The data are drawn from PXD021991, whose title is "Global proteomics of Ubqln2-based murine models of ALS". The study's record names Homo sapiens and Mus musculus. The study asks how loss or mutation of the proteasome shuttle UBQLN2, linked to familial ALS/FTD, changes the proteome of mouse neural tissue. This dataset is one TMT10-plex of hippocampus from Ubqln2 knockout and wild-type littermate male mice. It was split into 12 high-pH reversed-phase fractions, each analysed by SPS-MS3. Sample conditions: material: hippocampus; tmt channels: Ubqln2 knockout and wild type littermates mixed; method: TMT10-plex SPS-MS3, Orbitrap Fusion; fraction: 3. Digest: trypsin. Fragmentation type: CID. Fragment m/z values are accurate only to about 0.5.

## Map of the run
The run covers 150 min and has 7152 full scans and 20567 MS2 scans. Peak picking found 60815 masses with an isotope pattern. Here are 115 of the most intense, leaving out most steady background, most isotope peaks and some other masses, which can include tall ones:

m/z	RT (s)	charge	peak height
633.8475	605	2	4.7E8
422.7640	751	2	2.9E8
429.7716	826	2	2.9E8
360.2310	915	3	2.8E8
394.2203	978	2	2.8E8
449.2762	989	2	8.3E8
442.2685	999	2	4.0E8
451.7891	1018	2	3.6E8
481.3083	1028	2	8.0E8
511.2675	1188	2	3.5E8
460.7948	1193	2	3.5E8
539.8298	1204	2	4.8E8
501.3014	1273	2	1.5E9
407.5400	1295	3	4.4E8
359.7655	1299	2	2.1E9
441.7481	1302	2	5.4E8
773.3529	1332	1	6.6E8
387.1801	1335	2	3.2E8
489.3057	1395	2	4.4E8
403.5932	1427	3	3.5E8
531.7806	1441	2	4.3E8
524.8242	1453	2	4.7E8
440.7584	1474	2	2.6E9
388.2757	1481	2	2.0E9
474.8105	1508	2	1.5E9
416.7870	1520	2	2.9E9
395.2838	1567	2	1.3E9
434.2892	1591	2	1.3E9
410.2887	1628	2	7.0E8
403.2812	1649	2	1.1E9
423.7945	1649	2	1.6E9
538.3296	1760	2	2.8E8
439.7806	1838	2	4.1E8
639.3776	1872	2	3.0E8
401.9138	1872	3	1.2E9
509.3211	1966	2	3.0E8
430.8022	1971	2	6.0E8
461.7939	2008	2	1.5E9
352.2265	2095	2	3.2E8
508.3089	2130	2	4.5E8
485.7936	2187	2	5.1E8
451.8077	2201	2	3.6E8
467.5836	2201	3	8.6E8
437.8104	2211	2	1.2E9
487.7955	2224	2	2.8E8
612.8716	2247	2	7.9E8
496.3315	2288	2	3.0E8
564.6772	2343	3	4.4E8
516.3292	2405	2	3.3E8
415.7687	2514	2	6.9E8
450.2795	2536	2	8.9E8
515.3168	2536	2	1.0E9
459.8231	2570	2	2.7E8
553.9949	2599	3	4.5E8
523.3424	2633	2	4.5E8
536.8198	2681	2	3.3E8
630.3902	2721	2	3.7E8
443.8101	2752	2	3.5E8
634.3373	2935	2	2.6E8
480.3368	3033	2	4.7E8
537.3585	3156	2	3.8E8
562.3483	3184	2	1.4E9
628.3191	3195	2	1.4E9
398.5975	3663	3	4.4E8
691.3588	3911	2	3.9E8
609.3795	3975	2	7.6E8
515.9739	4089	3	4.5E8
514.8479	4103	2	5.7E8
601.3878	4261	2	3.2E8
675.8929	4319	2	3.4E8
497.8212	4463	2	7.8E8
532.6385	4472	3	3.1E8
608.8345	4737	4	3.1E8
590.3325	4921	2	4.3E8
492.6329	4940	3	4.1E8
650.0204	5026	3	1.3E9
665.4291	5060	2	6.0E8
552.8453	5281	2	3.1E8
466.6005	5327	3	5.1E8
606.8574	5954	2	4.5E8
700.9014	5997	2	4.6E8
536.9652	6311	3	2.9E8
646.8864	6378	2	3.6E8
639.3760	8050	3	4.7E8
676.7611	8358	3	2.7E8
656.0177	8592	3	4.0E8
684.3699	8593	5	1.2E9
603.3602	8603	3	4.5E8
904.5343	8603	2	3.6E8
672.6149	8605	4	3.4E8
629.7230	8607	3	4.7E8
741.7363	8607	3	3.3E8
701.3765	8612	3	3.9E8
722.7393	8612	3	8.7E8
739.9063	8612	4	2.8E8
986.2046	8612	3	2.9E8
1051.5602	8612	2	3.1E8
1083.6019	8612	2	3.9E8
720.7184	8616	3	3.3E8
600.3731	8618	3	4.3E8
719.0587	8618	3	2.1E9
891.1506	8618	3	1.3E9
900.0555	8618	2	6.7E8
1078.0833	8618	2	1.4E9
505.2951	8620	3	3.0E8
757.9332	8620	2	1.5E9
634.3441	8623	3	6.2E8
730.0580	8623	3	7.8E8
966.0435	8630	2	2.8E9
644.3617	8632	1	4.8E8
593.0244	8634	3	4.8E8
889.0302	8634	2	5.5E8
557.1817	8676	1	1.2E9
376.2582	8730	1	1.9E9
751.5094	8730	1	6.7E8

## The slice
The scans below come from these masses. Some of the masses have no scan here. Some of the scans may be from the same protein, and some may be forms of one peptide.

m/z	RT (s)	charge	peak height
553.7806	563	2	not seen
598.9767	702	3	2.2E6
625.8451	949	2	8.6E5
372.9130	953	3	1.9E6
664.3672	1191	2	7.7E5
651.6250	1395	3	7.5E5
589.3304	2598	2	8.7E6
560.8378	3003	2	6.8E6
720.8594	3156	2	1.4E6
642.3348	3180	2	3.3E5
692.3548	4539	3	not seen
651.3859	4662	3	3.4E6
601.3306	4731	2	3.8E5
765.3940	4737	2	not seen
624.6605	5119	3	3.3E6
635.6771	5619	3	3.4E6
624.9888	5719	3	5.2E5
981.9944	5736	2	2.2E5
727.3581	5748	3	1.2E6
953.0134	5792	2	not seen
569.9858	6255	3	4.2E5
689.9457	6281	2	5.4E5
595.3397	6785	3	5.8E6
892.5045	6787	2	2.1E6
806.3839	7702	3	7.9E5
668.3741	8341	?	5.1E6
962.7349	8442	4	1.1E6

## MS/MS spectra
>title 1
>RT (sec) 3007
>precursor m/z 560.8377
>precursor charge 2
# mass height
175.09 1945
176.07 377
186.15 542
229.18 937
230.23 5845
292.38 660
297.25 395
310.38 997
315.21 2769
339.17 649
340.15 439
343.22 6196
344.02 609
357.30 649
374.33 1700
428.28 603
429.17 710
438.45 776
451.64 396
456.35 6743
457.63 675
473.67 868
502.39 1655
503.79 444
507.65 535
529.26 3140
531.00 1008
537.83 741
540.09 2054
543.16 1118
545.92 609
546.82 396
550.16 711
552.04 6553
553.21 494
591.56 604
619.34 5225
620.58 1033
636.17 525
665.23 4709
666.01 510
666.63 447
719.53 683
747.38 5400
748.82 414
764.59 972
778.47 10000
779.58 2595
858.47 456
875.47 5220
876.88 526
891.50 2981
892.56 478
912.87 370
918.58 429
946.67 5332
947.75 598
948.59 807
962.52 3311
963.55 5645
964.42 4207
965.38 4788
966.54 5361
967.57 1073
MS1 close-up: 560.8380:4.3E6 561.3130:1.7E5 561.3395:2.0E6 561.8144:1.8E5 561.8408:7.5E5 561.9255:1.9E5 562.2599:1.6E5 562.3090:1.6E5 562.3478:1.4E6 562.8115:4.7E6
Suggested sequence: [TMT6plex]-LLYQQAR
Assignment confidence: 0.99
Peaks accounted for: y6 at 778.47 | b2 at 456.35 | precursor-H2O++ at 552.04 | b1 at 343.22 | b4 at 747.38 | b6 at 946.67 | b3 at 619.34 | b5 at 875.47 | y5 at 665.23 | a1 at 315.21 | y6 13C at 779.58 | y1 at 175.09 | y3 at 374.33 | y4 at 502.39 | y2-NH3 at 229.18 | b2-H2O at 438.45 | a4 at 719.53 | y3-NH3 at 357.30 | a3 at 591.56 | a2 at 428.28 | b6 13C at 947.75 | b5-NH3 at 858.47 | a6 at 918.58

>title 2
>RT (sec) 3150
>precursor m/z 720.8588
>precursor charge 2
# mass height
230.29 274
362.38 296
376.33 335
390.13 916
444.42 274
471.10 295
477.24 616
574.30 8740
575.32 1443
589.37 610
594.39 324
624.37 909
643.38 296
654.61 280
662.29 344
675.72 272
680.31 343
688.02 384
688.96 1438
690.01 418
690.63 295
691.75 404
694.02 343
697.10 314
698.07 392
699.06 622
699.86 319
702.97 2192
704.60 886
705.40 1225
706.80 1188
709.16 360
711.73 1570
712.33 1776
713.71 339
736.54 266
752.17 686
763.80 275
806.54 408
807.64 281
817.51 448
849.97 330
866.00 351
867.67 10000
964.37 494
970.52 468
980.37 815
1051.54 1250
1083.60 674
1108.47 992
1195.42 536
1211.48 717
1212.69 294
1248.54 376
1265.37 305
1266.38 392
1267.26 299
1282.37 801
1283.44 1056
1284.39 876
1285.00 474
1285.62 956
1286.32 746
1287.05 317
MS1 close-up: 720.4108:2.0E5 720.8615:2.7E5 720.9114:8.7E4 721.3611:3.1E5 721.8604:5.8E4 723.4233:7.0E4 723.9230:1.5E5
Suggested sequence: [TMT6plex]-C[Carbamidomethyl]SFQDLQSAR
Assignment confidence: 0.99
Peaks accounted for: b5 at 867.67 | y5 at 574.30 | precursor-H2O++ at 711.73 | y5 13C at 575.32 | y9 at 1051.54 | b7 at 1108.47 | b1 at 390.13 | b3 at 624.37 | b6 at 980.37 | b4 at 752.17 | b2 at 477.24 | b8 at 1195.42 | y8 at 964.37 | y7 at 817.51 | b9 at 1266.38 | b9-H2O at 1248.54 | b9 13C at 1267.26

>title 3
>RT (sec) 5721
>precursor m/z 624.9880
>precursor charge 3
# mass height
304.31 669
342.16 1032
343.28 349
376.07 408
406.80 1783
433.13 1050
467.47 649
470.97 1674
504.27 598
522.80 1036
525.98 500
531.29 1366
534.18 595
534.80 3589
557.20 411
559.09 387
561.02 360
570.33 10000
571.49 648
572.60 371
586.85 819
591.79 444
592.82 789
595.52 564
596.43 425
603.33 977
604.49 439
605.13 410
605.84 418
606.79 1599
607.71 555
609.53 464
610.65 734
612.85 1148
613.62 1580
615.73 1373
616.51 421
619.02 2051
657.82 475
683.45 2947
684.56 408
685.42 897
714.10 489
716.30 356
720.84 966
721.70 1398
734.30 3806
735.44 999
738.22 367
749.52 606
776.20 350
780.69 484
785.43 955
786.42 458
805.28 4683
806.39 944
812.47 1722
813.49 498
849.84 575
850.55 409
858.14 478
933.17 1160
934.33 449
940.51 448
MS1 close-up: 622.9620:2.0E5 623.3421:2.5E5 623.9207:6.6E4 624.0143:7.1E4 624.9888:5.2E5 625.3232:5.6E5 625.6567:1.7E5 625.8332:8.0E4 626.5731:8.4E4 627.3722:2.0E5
Suggested sequence: [TMT6plex]-IQVLQ[Deamidated]QQADDAEER
Assignment confidence: 0.80
Lower-ranked matches: [TMT6plex]-IQ[Deamidated]VLQQQADDAEER (0.15)
The peaks do not settle the modification site.
Peaks accounted for (top candidate): b3 or b8++ at 570.33 | y7 at 805.28 | y6 at 734.30 | b7++ at 534.80 | b4 at 683.45 | b5++ at 406.80 | b5 at 812.47 | y9++ at 531.29 | y3 at 433.13 | b4++ at 342.16 | y6 13C at 735.44 | b11++ at 720.84 | b12++ at 785.43 | y7 13C at 806.39 | b10++ at 685.42 | y10-H2O++ at 586.85 | y4 at 504.27 | b13++ at 849.84 | b5 13C at 813.49 | b6 at 940.51 | b4 13C at 684.56

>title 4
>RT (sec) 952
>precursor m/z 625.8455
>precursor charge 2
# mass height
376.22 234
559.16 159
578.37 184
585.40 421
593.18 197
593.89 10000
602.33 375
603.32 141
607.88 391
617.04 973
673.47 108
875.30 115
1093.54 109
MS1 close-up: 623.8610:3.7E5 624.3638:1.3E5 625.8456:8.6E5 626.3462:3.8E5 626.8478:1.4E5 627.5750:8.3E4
Suggested sequence: [TMT6plex]-NSM[Oxidation]APEK[TMT6plex]
Assignment confidence: 0.90
Peaks accounted for: precursor-H2O++ at 617.04 | y3-NH3 at 585.40 | y3 at 602.33 | y1 at 376.22 | y3 13C at 603.32 | b6 at 875.30

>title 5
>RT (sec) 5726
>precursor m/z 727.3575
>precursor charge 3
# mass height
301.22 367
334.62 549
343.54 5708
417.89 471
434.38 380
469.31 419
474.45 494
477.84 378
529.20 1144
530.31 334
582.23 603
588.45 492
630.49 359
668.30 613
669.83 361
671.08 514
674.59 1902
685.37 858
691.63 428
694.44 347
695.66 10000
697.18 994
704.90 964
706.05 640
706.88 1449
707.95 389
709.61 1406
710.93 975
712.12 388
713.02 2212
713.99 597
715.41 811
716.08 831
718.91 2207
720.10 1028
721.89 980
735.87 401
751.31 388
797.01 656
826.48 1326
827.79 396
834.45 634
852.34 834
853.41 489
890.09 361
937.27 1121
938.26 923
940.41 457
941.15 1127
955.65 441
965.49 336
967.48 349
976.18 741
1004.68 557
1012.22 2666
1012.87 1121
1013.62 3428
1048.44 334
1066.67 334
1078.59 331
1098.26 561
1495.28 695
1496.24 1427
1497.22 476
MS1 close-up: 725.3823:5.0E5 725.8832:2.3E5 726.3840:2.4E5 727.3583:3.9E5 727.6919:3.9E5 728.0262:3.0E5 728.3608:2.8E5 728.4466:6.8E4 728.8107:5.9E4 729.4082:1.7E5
Suggested sequence: [TMT6plex]-ATWYTLTC[Carbamidomethyl]PGDRPC[Carbamidomethyl]PR
Assignment confidence: 0.99
Peaks accounted for: y5++ at 343.54 | b12++ at 826.48 | y4 at 529.20 | y5 at 685.37 | b5 at 852.34 | y12++ at 715.41 | y13++ at 797.01 | b5-H2O at 834.45 | y5-NH3 at 668.30 | b3 at 588.45 | b5 13C at 853.41 | y15++ at 940.41 | b4 at 751.31 | y8++ at 477.84 | b1 at 301.22 | y14++ at 890.09 | b6 at 965.49 | y4 13C at 530.31 | b7 at 1066.67 | b7-H2O at 1048.44

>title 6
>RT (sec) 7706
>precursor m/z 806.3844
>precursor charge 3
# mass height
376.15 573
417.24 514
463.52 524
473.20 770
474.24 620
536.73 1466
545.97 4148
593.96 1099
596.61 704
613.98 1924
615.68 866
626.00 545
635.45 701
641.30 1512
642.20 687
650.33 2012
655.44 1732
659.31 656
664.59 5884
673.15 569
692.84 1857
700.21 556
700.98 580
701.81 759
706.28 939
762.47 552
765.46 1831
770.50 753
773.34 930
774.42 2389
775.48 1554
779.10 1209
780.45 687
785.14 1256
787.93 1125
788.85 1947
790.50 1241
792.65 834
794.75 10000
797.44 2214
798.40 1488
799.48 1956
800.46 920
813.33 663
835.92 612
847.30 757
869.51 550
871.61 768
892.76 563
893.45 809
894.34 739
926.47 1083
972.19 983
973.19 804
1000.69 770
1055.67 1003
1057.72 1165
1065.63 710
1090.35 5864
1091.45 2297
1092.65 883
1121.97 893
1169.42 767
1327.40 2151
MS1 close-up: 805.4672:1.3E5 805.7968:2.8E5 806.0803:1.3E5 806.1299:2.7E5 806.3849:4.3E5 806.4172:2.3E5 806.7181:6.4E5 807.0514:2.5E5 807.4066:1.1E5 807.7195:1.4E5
Suggested sequence: [TMT6plex]-ASMMYLENGTPDTAAM[Oxidation]ALER
Assignment confidence: 0.99
Peaks accounted for: b10++ at 664.59 | y10 at 1090.35 | y10++ at 545.97 | y10 13C at 1091.45 | b10 at 1327.40 | b4 at 650.33 | b10-H2O++ at 655.44 | y10-H2O++ at 536.73 | b18++ at 1057.72 | b6 at 926.47 | y6 at 706.28 | b19++ at 1121.97 | y12-H2O++ at 615.68 | b8 at 1169.42 | b14-H2O++ at 847.30 | b12++ at 770.50 | b5 at 813.33 | y3 at 417.24

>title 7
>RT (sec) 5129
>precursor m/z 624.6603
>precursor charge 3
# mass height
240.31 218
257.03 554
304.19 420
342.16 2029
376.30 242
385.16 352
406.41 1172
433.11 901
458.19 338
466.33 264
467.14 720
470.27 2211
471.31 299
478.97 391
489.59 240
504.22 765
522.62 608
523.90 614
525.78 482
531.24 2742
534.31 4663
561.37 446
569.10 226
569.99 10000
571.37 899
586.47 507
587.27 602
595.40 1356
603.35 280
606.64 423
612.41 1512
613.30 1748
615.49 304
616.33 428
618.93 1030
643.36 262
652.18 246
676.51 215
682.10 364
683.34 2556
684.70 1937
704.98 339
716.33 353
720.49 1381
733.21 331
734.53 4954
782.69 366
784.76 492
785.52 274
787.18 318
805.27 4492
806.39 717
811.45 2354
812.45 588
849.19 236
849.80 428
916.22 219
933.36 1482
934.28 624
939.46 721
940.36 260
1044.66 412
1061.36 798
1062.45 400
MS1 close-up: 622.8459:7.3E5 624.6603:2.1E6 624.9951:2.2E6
Suggested sequence: [TMT6plex]-IQVLQQQADDAEER
Assignment confidence: 0.99
Peaks accounted for: b8++ at 569.99 | b7++ at 534.31 | y7 at 805.27 | y9++ at 531.24 | b4 at 683.34 | b5 at 811.45 | b6++ at 470.27 | b4++ at 342.16 | b10++ at 684.70 | y8 at 933.36 | b11++ at 720.49 | y10++ at 595.40 | b5++ at 406.41 | y3 at 433.11 | y9 at 1061.36 | y4 at 504.22 | b6 at 939.46 | y8++ at 467.14 | y7 13C at 806.39 | y8 13C at 934.28 | b5 13C at 812.45 | y2 at 304.19 | y9 13C at 1062.45 | b6 13C at 940.36

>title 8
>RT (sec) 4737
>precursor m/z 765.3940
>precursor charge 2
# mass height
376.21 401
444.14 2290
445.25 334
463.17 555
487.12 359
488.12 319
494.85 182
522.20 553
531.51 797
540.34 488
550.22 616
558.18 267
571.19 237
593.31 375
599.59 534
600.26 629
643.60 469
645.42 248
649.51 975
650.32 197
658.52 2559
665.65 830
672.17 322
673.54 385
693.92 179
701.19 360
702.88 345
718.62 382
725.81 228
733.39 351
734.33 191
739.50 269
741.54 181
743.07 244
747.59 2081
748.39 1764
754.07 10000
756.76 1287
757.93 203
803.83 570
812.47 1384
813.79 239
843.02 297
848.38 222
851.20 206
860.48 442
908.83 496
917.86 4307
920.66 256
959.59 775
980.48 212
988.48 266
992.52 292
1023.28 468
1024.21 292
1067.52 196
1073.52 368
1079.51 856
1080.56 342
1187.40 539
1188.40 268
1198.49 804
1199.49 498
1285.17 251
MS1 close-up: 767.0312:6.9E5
Suggested sequence: TIQNNFFDSSK[TMT6plex]
Assignment confidence: 0.99
Peaks accounted for: y9++ at 658.52 | y5 at 812.47 | y9-H2O++ at 649.51 | y4 at 665.65 | y6 at 959.59 | y3 at 550.22 | y2 at 463.17 | y1 at 376.21 | y7 at 1073.52 | b6-NH3 at 701.19 | b5 at 571.19 | b7-NH3 at 848.38 | b8 at 980.48 | b9 at 1067.52

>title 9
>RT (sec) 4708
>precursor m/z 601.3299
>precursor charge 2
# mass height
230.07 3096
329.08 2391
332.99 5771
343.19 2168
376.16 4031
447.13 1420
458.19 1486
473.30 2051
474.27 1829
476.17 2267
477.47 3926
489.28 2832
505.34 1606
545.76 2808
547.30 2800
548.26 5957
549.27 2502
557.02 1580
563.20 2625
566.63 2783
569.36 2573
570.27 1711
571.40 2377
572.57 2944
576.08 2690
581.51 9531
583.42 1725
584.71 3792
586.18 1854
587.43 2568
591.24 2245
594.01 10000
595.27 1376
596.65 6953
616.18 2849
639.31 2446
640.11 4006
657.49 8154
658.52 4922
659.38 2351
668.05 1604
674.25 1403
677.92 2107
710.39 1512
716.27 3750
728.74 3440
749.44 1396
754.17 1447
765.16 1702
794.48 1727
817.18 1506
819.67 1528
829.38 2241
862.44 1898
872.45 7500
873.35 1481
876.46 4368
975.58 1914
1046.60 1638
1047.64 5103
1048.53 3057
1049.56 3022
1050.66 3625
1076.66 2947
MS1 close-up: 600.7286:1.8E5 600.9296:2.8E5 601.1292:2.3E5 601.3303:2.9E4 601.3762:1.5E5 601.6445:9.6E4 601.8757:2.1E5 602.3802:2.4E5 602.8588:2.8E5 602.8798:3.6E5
Suggested sequence: no reliable match

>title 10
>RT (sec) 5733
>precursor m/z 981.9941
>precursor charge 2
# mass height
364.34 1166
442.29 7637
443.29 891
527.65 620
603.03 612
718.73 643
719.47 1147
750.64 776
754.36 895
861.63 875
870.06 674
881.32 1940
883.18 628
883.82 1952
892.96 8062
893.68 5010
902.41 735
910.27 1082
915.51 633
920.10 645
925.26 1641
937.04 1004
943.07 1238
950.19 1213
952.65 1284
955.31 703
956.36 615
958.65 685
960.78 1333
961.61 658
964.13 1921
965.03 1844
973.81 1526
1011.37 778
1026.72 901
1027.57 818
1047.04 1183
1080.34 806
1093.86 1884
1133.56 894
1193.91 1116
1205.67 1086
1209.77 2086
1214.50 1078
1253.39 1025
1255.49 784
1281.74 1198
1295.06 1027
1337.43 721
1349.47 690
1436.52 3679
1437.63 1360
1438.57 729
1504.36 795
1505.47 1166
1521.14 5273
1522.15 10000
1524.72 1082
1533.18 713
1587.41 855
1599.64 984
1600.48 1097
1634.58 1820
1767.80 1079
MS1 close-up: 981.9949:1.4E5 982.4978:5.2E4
Suggested sequence: [TMT6plex]-VLPPNTTQEQVYNAC[Carbamidomethyl]
Assignment confidence: 0.99
Peaks accounted for: y13 at 1522.15 | b2 at 442.29 | b9 at 1209.77 | b7 at 952.65 | y3 at 364.34 | y6 at 754.36 | b2 13C at 443.29 | y8 at 1011.37 | b5 at 750.64

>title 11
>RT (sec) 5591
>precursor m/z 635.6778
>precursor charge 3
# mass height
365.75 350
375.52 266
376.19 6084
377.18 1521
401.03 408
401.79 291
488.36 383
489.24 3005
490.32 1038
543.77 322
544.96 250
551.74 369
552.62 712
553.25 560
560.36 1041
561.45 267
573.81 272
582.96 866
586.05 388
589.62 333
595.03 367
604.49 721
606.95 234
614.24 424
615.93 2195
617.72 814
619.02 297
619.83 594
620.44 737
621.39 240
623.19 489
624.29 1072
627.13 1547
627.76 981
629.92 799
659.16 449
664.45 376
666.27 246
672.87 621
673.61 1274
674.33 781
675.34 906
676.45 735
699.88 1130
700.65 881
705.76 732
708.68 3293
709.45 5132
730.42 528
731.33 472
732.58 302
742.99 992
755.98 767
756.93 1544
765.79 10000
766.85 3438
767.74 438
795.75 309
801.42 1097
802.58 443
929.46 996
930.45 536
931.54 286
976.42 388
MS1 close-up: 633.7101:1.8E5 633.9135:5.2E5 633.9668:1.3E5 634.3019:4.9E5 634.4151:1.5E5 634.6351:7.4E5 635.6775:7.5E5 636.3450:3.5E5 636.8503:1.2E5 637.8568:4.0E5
Suggested sequence: [TMT6plex]-LGC[Carbamidomethyl]VAAQN[Deamidated]GEDAIK[TMT6plex]
Assignment confidence: 0.80
Peaks accounted for: b13++ at 765.79 | y1 at 376.19 | b12++ at 708.68 | y2 at 489.24 | b10++ at 615.93 | y1 13C at 377.18 | y11++ or b11++ at 673.61 | b12-H2O++ at 699.88 | b6 at 801.42 | y10++ at 624.29 | y3 at 560.36 | y2 13C at 490.32 | b7 at 929.46 | y4 at 675.34 | b7 13C at 930.45 | b5 at 730.42 | b6 13C at 802.58 | y7 at 976.42 | y3 13C at 561.45

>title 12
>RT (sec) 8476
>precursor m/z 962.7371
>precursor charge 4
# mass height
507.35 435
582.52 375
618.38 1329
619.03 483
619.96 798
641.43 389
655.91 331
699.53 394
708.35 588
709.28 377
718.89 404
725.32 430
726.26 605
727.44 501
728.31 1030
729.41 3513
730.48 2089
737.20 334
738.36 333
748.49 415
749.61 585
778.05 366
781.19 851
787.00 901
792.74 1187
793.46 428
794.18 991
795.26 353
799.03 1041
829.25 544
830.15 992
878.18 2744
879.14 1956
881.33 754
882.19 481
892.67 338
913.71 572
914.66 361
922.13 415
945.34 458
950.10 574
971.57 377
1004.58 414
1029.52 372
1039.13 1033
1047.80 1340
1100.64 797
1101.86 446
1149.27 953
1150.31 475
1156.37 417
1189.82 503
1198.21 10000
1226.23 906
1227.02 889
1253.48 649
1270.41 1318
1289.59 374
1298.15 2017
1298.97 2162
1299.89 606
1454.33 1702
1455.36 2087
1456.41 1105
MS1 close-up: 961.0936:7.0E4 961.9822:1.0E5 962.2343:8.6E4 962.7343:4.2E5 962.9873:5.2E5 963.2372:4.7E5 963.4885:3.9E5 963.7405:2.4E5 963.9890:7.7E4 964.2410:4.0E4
Suggested sequence: [TMT6plex]-ELSGLPSGPSVGSGPPPPPPGPPPPPISTSSGSDDSASR
Assignment confidence: 0.90
Peaks accounted for: b5 at 729.41 | y18++ at 878.18 | b5 13C at 730.48 | y28++ at 1298.15 | b21++ at 1047.80 | y8 at 794.18 | y24++ at 1149.27 | y26++ at 1226.23 | y23++ at 1100.64 | y9 at 881.33 | b11 at 1253.48 | y9 13C at 882.19 | y12 at 1156.37 | y8 13C at 795.26 | y7 at 737.20

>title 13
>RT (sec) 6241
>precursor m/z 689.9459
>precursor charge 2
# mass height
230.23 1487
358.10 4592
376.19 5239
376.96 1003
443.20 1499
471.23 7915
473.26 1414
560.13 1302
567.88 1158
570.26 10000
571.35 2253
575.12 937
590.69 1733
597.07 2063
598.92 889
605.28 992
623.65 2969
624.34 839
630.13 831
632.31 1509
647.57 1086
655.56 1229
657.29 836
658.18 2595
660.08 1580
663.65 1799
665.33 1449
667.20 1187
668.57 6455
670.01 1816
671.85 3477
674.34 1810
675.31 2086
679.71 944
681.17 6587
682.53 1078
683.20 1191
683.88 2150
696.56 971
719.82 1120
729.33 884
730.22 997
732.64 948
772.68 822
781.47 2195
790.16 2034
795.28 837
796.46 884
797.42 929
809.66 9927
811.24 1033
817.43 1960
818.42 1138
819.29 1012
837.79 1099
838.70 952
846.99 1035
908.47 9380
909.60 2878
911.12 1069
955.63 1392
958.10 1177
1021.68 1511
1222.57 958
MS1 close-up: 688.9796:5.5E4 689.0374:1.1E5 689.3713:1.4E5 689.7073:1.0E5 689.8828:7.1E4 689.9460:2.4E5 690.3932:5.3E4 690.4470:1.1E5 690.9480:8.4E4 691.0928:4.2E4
Suggested sequence: [TMT6plex]-QLPQLPPK[TMT6plex]
Assignment confidence: 0.99
Peaks accounted for: y3 at 570.26 | y6 at 908.47 | b2 at 471.23 | precursor-H2O++ at 681.17 | y1 at 376.19 | b1 at 358.10 | y6 13C at 909.60 | y3 13C at 571.35 | a5 at 781.47 | y7 at 1021.68 | a2 at 443.20 | y2 at 473.26

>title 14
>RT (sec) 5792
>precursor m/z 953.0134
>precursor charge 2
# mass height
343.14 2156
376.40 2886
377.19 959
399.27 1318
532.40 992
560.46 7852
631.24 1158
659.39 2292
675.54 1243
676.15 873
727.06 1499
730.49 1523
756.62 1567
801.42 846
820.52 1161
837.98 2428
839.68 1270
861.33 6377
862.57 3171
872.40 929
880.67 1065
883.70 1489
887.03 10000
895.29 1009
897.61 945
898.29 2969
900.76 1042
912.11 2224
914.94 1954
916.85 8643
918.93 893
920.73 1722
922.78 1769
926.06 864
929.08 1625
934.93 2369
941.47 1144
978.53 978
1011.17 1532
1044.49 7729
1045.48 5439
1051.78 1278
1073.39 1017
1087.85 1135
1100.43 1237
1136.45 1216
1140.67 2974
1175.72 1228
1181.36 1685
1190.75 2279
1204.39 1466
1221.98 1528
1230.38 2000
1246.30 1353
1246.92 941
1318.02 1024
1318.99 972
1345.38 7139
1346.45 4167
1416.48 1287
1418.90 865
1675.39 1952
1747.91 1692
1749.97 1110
Suggested sequence: [TMT6plex]-LGC[Carbamidomethyl]VAAQN[Deamidated]GEDAIK[TMT6plex]
Assignment confidence: 0.99
Peaks accounted for: y3 at 560.46 | b8 at 1044.49 | b11 or y11 at 1345.38 | y6 at 861.33 | b8 13C at 1045.48 | y1 at 376.40 | b4 at 659.39 | b1 at 343.14 | b10 at 1230.38 | b5 at 730.49 | b12 at 1416.48 | y4 at 675.54 | y9 at 1175.72 | a4 at 631.24 | a3 at 532.40 | b6 at 801.42

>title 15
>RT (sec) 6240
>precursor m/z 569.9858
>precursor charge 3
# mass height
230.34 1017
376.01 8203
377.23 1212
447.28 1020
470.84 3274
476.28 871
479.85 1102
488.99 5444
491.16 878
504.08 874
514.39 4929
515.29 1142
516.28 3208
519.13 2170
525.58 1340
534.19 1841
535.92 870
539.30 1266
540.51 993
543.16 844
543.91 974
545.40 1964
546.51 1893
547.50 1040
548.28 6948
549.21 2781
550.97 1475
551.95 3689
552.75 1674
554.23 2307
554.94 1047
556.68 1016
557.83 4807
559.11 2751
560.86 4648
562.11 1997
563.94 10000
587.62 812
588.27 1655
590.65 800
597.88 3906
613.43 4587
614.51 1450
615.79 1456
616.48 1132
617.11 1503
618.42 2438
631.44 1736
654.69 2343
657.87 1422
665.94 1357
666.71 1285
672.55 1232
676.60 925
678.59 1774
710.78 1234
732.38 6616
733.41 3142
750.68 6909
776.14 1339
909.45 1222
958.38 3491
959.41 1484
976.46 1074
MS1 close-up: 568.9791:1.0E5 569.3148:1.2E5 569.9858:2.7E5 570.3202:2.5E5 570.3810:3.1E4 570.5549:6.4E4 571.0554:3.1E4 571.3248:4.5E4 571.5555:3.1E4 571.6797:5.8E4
Suggested sequence: [TMT6plex]-C[Carbamidomethyl]EVNPEHVILLR
Assignment confidence: 0.99
Peaks accounted for: precursor-H2O+++ at 563.94 | y6++ at 376.01 | b7++ at 548.28 | y6 at 750.68 | b4 at 732.38 | y8++ at 488.99 | y4 at 514.39 | y5 at 613.43 | b8++ at 597.88 | b6 at 958.38 | b6-H2O++ at 470.84 | b4 13C at 733.41 | b3 at 618.42 | b9++ at 654.69 | b2 at 519.13 | b6 13C at 959.41 | y5 13C at 614.51 | y4 13C at 515.29 | b6++ or y8-H2O++ at 479.85 | y8 at 976.46

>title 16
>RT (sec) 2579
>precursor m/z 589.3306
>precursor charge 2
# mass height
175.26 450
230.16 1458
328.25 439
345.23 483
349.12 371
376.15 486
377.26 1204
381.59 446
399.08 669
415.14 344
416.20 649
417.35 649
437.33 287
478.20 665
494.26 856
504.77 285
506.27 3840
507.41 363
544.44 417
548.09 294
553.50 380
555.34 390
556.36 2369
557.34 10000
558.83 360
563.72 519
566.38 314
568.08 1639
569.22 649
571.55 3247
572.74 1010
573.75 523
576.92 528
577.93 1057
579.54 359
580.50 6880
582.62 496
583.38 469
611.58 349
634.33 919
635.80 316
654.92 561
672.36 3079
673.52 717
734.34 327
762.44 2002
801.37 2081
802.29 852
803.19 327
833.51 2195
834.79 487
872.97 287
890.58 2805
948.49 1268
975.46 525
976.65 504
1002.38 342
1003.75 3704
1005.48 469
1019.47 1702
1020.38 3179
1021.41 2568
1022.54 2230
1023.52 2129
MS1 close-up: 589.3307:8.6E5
Suggested sequence: [TMT6plex]-FEQQAGLR
Assignment confidence: 0.99
Peaks accounted for: precursor-H2O++ at 580.50 | b2 at 506.27 | b7 at 1003.75 | y6 at 672.36 | b6 at 890.58 | b5 at 833.51 | y7 at 801.37 | b4 at 762.44 | b1 at 377.26 | b3 at 634.33 | y7 13C at 802.29 | y6 13C at 673.52 | y4 at 416.20 | y3 at 345.23 | y1 at 175.26 | y3-NH3 at 328.25 | y5 at 544.44 | b2 13C at 507.41

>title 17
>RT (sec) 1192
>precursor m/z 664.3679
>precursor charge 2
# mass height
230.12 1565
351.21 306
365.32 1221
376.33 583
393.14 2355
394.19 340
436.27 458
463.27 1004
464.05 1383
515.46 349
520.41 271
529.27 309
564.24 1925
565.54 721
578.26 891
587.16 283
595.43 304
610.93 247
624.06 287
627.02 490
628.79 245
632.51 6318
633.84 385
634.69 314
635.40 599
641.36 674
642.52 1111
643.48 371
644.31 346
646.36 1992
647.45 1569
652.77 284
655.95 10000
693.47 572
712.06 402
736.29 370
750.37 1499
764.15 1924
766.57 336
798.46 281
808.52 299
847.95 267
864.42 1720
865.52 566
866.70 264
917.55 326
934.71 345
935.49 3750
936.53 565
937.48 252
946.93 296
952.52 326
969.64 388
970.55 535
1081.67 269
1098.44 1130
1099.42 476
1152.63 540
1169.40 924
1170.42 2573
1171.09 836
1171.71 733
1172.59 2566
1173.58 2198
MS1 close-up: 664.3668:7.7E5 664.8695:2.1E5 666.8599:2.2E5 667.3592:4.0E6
Suggested sequence: [TMT6plex]-YANGETSK[TMT6plex]
Assignment confidence: 0.99
Peaks accounted for: y7 at 935.49 | b1 at 393.14 | y3 at 564.24 | y6 at 864.42 | y5 at 750.37 | b2 at 464.05 | a1 at 365.32 | y2 at 463.27 | b3 at 578.26 | b4 at 635.40 | y1 at 376.33 | y4 at 693.47 | y7 13C at 936.53 | a2 at 436.27 | b1 13C at 394.19 | b7 at 952.52

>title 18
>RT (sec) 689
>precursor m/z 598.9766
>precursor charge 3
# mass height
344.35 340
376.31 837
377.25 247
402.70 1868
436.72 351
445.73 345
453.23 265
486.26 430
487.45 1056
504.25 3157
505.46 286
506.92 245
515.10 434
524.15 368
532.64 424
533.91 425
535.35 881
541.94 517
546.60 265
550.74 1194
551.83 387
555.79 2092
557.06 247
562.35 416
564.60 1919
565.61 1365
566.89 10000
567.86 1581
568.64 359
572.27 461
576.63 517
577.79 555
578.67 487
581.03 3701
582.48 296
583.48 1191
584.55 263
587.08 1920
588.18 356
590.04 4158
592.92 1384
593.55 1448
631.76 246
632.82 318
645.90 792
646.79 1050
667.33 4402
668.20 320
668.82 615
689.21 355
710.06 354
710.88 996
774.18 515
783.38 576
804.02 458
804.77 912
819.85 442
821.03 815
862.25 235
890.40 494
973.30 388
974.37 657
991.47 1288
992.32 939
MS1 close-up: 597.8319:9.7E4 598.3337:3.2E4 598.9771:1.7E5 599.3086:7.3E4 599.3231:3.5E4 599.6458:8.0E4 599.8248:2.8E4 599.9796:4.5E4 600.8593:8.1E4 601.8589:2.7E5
Suggested sequence: [TMT6plex]-GGGGGSSNSTHYQK[TMT6plex]
Assignment confidence: 0.99
Peaks accounted for: y3 at 667.33 | y2 at 504.25 | b11-H2O++ at 555.79 | b11++ at 564.60 | precursor-H2O+++ at 592.92 | b10 at 991.47 | b12++ at 646.79 | y1 at 376.31 | b9 at 890.40 | y3 13C at 668.20 | y1 13C at 377.25

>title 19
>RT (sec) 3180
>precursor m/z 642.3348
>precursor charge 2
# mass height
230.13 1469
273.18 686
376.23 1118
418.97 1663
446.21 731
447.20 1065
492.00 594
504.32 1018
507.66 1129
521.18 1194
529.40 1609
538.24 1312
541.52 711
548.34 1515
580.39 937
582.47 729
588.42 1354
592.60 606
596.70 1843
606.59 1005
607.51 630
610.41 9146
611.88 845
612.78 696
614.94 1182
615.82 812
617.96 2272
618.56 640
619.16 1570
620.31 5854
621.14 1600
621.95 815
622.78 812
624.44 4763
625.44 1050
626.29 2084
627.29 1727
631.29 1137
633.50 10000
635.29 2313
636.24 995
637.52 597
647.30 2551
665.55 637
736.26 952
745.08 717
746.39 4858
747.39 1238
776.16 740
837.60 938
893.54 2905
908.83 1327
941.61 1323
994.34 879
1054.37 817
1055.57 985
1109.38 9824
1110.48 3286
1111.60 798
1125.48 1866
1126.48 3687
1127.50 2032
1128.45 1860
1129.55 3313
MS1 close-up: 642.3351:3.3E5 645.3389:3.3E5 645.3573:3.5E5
Suggested sequence: [TMT6plex]-GC[Carbamidomethyl]TVVFTDR
Assignment confidence: 0.99
Peaks accounted for: precursor-H2O++ at 633.50 | b8 at 1109.38 | y5-NH3 at 620.31 | b5 at 746.39 | b8 13C at 1110.48 | b6 at 893.54 | b4 at 647.30 | y5-NH3 13C at 621.14 | b3 at 548.34 | y4 at 538.24 | b5 13C at 747.39 | y4-NH3 at 521.18 | b2 at 447.20 | y6 at 736.26 | y7 at 837.60 | b7 at 994.34 | y2-NH3 at 273.18 | y5 at 637.52

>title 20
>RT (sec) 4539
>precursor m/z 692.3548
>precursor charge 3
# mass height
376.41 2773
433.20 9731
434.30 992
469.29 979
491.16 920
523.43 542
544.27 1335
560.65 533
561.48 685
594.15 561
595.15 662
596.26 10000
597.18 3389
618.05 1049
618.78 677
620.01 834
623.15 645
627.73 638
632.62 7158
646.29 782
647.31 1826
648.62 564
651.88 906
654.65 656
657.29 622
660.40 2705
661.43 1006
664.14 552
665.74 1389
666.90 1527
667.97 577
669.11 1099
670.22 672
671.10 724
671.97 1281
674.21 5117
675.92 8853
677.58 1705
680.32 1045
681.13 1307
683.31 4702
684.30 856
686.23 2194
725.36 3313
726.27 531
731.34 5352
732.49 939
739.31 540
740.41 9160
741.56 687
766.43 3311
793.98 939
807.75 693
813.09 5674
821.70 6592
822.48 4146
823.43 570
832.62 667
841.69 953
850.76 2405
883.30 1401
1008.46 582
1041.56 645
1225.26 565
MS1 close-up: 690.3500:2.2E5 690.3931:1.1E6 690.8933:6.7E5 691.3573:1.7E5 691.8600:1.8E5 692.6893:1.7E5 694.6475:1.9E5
Suggested sequence: WK[TMT6plex]PDYDSAASEYGK[TMT6plex]
Assignment confidence: 0.99
Peaks accounted for: y3 at 596.26 | y2 at 433.20 | b11++ at 740.41 | b10++ at 675.92 | b9++ at 632.62 | b12++ at 821.70 | b11-H2O++ at 731.34 | y3 13C at 597.18 | y4 at 725.36 | y12++ at 766.43 | y10++ at 660.40 | b13++ at 850.76 | precursor-H2O+++ at 686.23 | b10-H2O++ at 666.90 | y6 at 883.30 | b2 at 544.27 | y2 13C at 434.30 | y8 at 1041.56 | b4-NH3 at 739.31 | y4 13C at 726.27

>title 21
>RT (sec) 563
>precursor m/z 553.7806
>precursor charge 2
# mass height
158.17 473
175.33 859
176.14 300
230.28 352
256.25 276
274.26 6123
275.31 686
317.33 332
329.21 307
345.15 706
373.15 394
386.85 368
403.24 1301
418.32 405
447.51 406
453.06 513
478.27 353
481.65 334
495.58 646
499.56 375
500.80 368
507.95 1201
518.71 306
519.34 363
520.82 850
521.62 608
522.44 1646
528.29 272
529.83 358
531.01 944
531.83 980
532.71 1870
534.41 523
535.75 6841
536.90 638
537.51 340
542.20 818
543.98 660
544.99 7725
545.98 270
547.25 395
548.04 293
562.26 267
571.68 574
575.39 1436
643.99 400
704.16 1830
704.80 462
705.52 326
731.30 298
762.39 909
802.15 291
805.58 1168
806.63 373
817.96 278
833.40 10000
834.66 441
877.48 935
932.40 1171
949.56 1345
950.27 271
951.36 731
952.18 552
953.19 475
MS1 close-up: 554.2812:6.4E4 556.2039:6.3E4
Suggested sequence: [TMT6plex]-DTEEEVR
Assignment confidence: 0.90
Peaks accounted for: b5 at 833.40 | precursor-H2O++ at 544.99 | y2 at 274.26 | b4 at 704.16 | b3 at 575.39 | y3 at 403.24 | b6 at 932.40 | y6 at 762.39 | y1 at 175.33 | b1 at 345.15 | y1-NH3 at 158.17 | a2 at 418.32 | a3 at 547.25 | a1 at 317.33 | y2-H2O at 256.25

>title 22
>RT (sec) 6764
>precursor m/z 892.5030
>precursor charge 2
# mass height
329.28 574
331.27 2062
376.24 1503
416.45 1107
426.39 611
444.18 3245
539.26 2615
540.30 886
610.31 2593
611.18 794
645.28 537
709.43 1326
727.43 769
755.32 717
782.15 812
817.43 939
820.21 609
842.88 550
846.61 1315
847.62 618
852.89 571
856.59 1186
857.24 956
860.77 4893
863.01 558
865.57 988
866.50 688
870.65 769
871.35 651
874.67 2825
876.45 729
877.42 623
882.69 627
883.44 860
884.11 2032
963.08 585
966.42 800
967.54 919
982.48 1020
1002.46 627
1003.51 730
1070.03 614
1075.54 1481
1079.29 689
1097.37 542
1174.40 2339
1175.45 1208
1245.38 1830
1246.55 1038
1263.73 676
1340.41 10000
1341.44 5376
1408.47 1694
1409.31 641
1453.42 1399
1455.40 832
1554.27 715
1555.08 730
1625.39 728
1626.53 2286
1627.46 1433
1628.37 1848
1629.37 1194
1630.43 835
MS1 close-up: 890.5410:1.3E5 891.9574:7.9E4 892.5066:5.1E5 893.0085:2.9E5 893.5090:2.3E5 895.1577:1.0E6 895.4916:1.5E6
Suggested sequence: [TMT6plex]-TLPSSSC[Carbamidomethyl]LVAYK[TMT6plex]
Assignment confidence: 0.99
Peaks accounted for: y10 at 1340.41 | y10 13C at 1341.44 | b2 at 444.18 | y2 at 539.26 | y3 or b4-H2O at 610.31 | b9 at 1174.40 | b1 at 331.27 | b10 at 1245.38 | b11 at 1408.47 | y1 at 376.24 | b8 at 1075.54 | y4 at 709.43 | b9 13C at 1175.45 | a2 at 416.45 | b10 13C at 1246.55 | y6 at 982.48 | y2 13C at 540.30 | precursor-H2O++ at 883.44 | y11++ at 727.43 | b11 13C at 1409.31 | b2-H2O at 426.39

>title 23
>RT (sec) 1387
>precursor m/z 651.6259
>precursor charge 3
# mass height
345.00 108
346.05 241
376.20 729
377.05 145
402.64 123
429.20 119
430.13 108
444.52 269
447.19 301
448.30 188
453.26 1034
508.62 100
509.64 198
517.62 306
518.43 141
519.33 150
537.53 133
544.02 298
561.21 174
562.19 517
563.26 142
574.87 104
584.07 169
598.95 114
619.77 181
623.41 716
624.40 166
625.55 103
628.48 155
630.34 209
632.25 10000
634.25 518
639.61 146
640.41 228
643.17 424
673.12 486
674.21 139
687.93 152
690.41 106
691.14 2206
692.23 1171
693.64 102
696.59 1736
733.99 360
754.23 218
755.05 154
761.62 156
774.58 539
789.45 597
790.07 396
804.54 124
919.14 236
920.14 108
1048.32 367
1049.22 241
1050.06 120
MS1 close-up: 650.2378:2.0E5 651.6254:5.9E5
Suggested sequence: SEESEEPMETDQNAK[TMT6plex]
Assignment confidence: 0.99
Peaks accounted for: y9++ at 632.25 | b6 at 691.14 | y10++ or b12++ at 696.59 | b6 13C at 692.23 | y6++ at 453.26 | y1 at 376.20 | b14++ at 789.45 | b5 at 562.19 | b6-H2O at 673.12 | b9 at 1048.32 | y7++ at 517.62 | y2 at 447.19 | b3 at 346.05 | b9 13C at 1049.22 | b8 at 919.14 | y1 13C at 377.05 | b5 13C at 563.26 | b6-H2O 13C at 674.21 | b8 13C at 920.14

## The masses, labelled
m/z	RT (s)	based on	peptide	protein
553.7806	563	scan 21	[TMT6plex]-DTEEEVR	Ryr2
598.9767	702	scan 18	[TMT6plex]-GGGGGSSNSTHYQK[TMT6plex]	Kif5c
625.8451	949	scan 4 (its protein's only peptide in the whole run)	[TMT6plex]-NSM[Oxidation]APEK[TMT6plex]	Hmox2 (rests on one peptide)
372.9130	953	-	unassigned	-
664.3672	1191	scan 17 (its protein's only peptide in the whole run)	[TMT6plex]-YANGETSK[TMT6plex]	Zmym3 (rests on one peptide)
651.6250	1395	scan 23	SEESEEPMETDQNAK[TMT6plex]	Hspa4
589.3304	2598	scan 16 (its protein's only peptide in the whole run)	[TMT6plex]-FEQQAGLR	P33monox (rests on one peptide)
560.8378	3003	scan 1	[TMT6plex]-LLYQQAR	Ryr2 (or a close relative)
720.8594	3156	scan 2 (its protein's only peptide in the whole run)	[TMT6plex]-C[Carbamidomethyl]SFQDLQSAR	Rab3gap2 (rests on one peptide)
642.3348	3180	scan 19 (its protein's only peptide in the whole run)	[TMT6plex]-GC[Carbamidomethyl]TVVFTDR	TCAIM (rests on one peptide)
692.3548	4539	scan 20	WK[TMT6plex]PDYDSAASEYGK[TMT6plex]	Napg
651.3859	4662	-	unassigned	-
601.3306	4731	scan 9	unassigned	-
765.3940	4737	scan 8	TIQNNFFDSSK[TMT6plex]	Synj1
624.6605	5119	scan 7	[TMT6plex]-IQVLQQQADDAEER	Tpm3 (or a close relative)
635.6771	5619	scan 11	[TMT6plex]-LGC[Carbamidomethyl]VAAQN[Deamidated]GEDAIK[TMT6plex] (uncertain)	Prkce, if the peptide is right
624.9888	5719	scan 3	[TMT6plex]-IQVLQ[Deamidated]QQADDAEER (site uncertain)	Tpm3 (or a close relative)
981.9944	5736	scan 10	[TMT6plex]-VLPPNTTQEQVYNAC[Carbamidomethyl]	Kif5c
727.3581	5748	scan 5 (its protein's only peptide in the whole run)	[TMT6plex]-ATWYTLTC[Carbamidomethyl]PGDRPC[Carbamidomethyl]PR	Rabepk (rests on one peptide)
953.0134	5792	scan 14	[TMT6plex]-LGC[Carbamidomethyl]VAAQN[Deamidated]GEDAIK[TMT6plex]	Prkce
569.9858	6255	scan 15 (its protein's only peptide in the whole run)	[TMT6plex]-C[Carbamidomethyl]EVNPEHVILLR	Cobl (rests on one peptide)
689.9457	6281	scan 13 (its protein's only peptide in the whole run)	[TMT6plex]-QLPQLPPK[TMT6plex]	Rims2 (rests on one peptide)
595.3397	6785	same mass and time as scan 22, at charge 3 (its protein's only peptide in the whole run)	[TMT6plex]-TLPSSSC[Carbamidomethyl]LVAYK[TMT6plex]	Dlgap4 (rests on one peptide)
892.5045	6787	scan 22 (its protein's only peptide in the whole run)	[TMT6plex]-TLPSSSC[Carbamidomethyl]LVAYK[TMT6plex]	Dlgap4 (rests on one peptide)
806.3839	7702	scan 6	[TMT6plex]-ASMMYLENGTPDTAAM[Oxidation]ALER	Napg
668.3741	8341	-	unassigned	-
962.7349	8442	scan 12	[TMT6plex]-ELSGLPSGPSVGSGPPPPPPGPPPPPISTSSGSDDSASR	Cap1

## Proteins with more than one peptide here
- Scans 1 and 21: 2 peptides of Ryanodine receptor 2 (Ryr2, E9Q401). These scans cover residues 3499-3505 and 3723-3729 of its 4966 residues. 1 of the peptides could also come from a close relative.
- Scans 6 and 20: 2 peptides of Gamma-soluble NSF attachment protein (Napg, Q9CWZ7). These scans cover residues 27-40 and 101-120 of its 312 residues.
- Scans 10 and 18: 2 peptides of Kinesin heavy chain isoform 5C (Kif5c, P28738). These scans cover residues 52-66 and 943-956 of its 956 residues.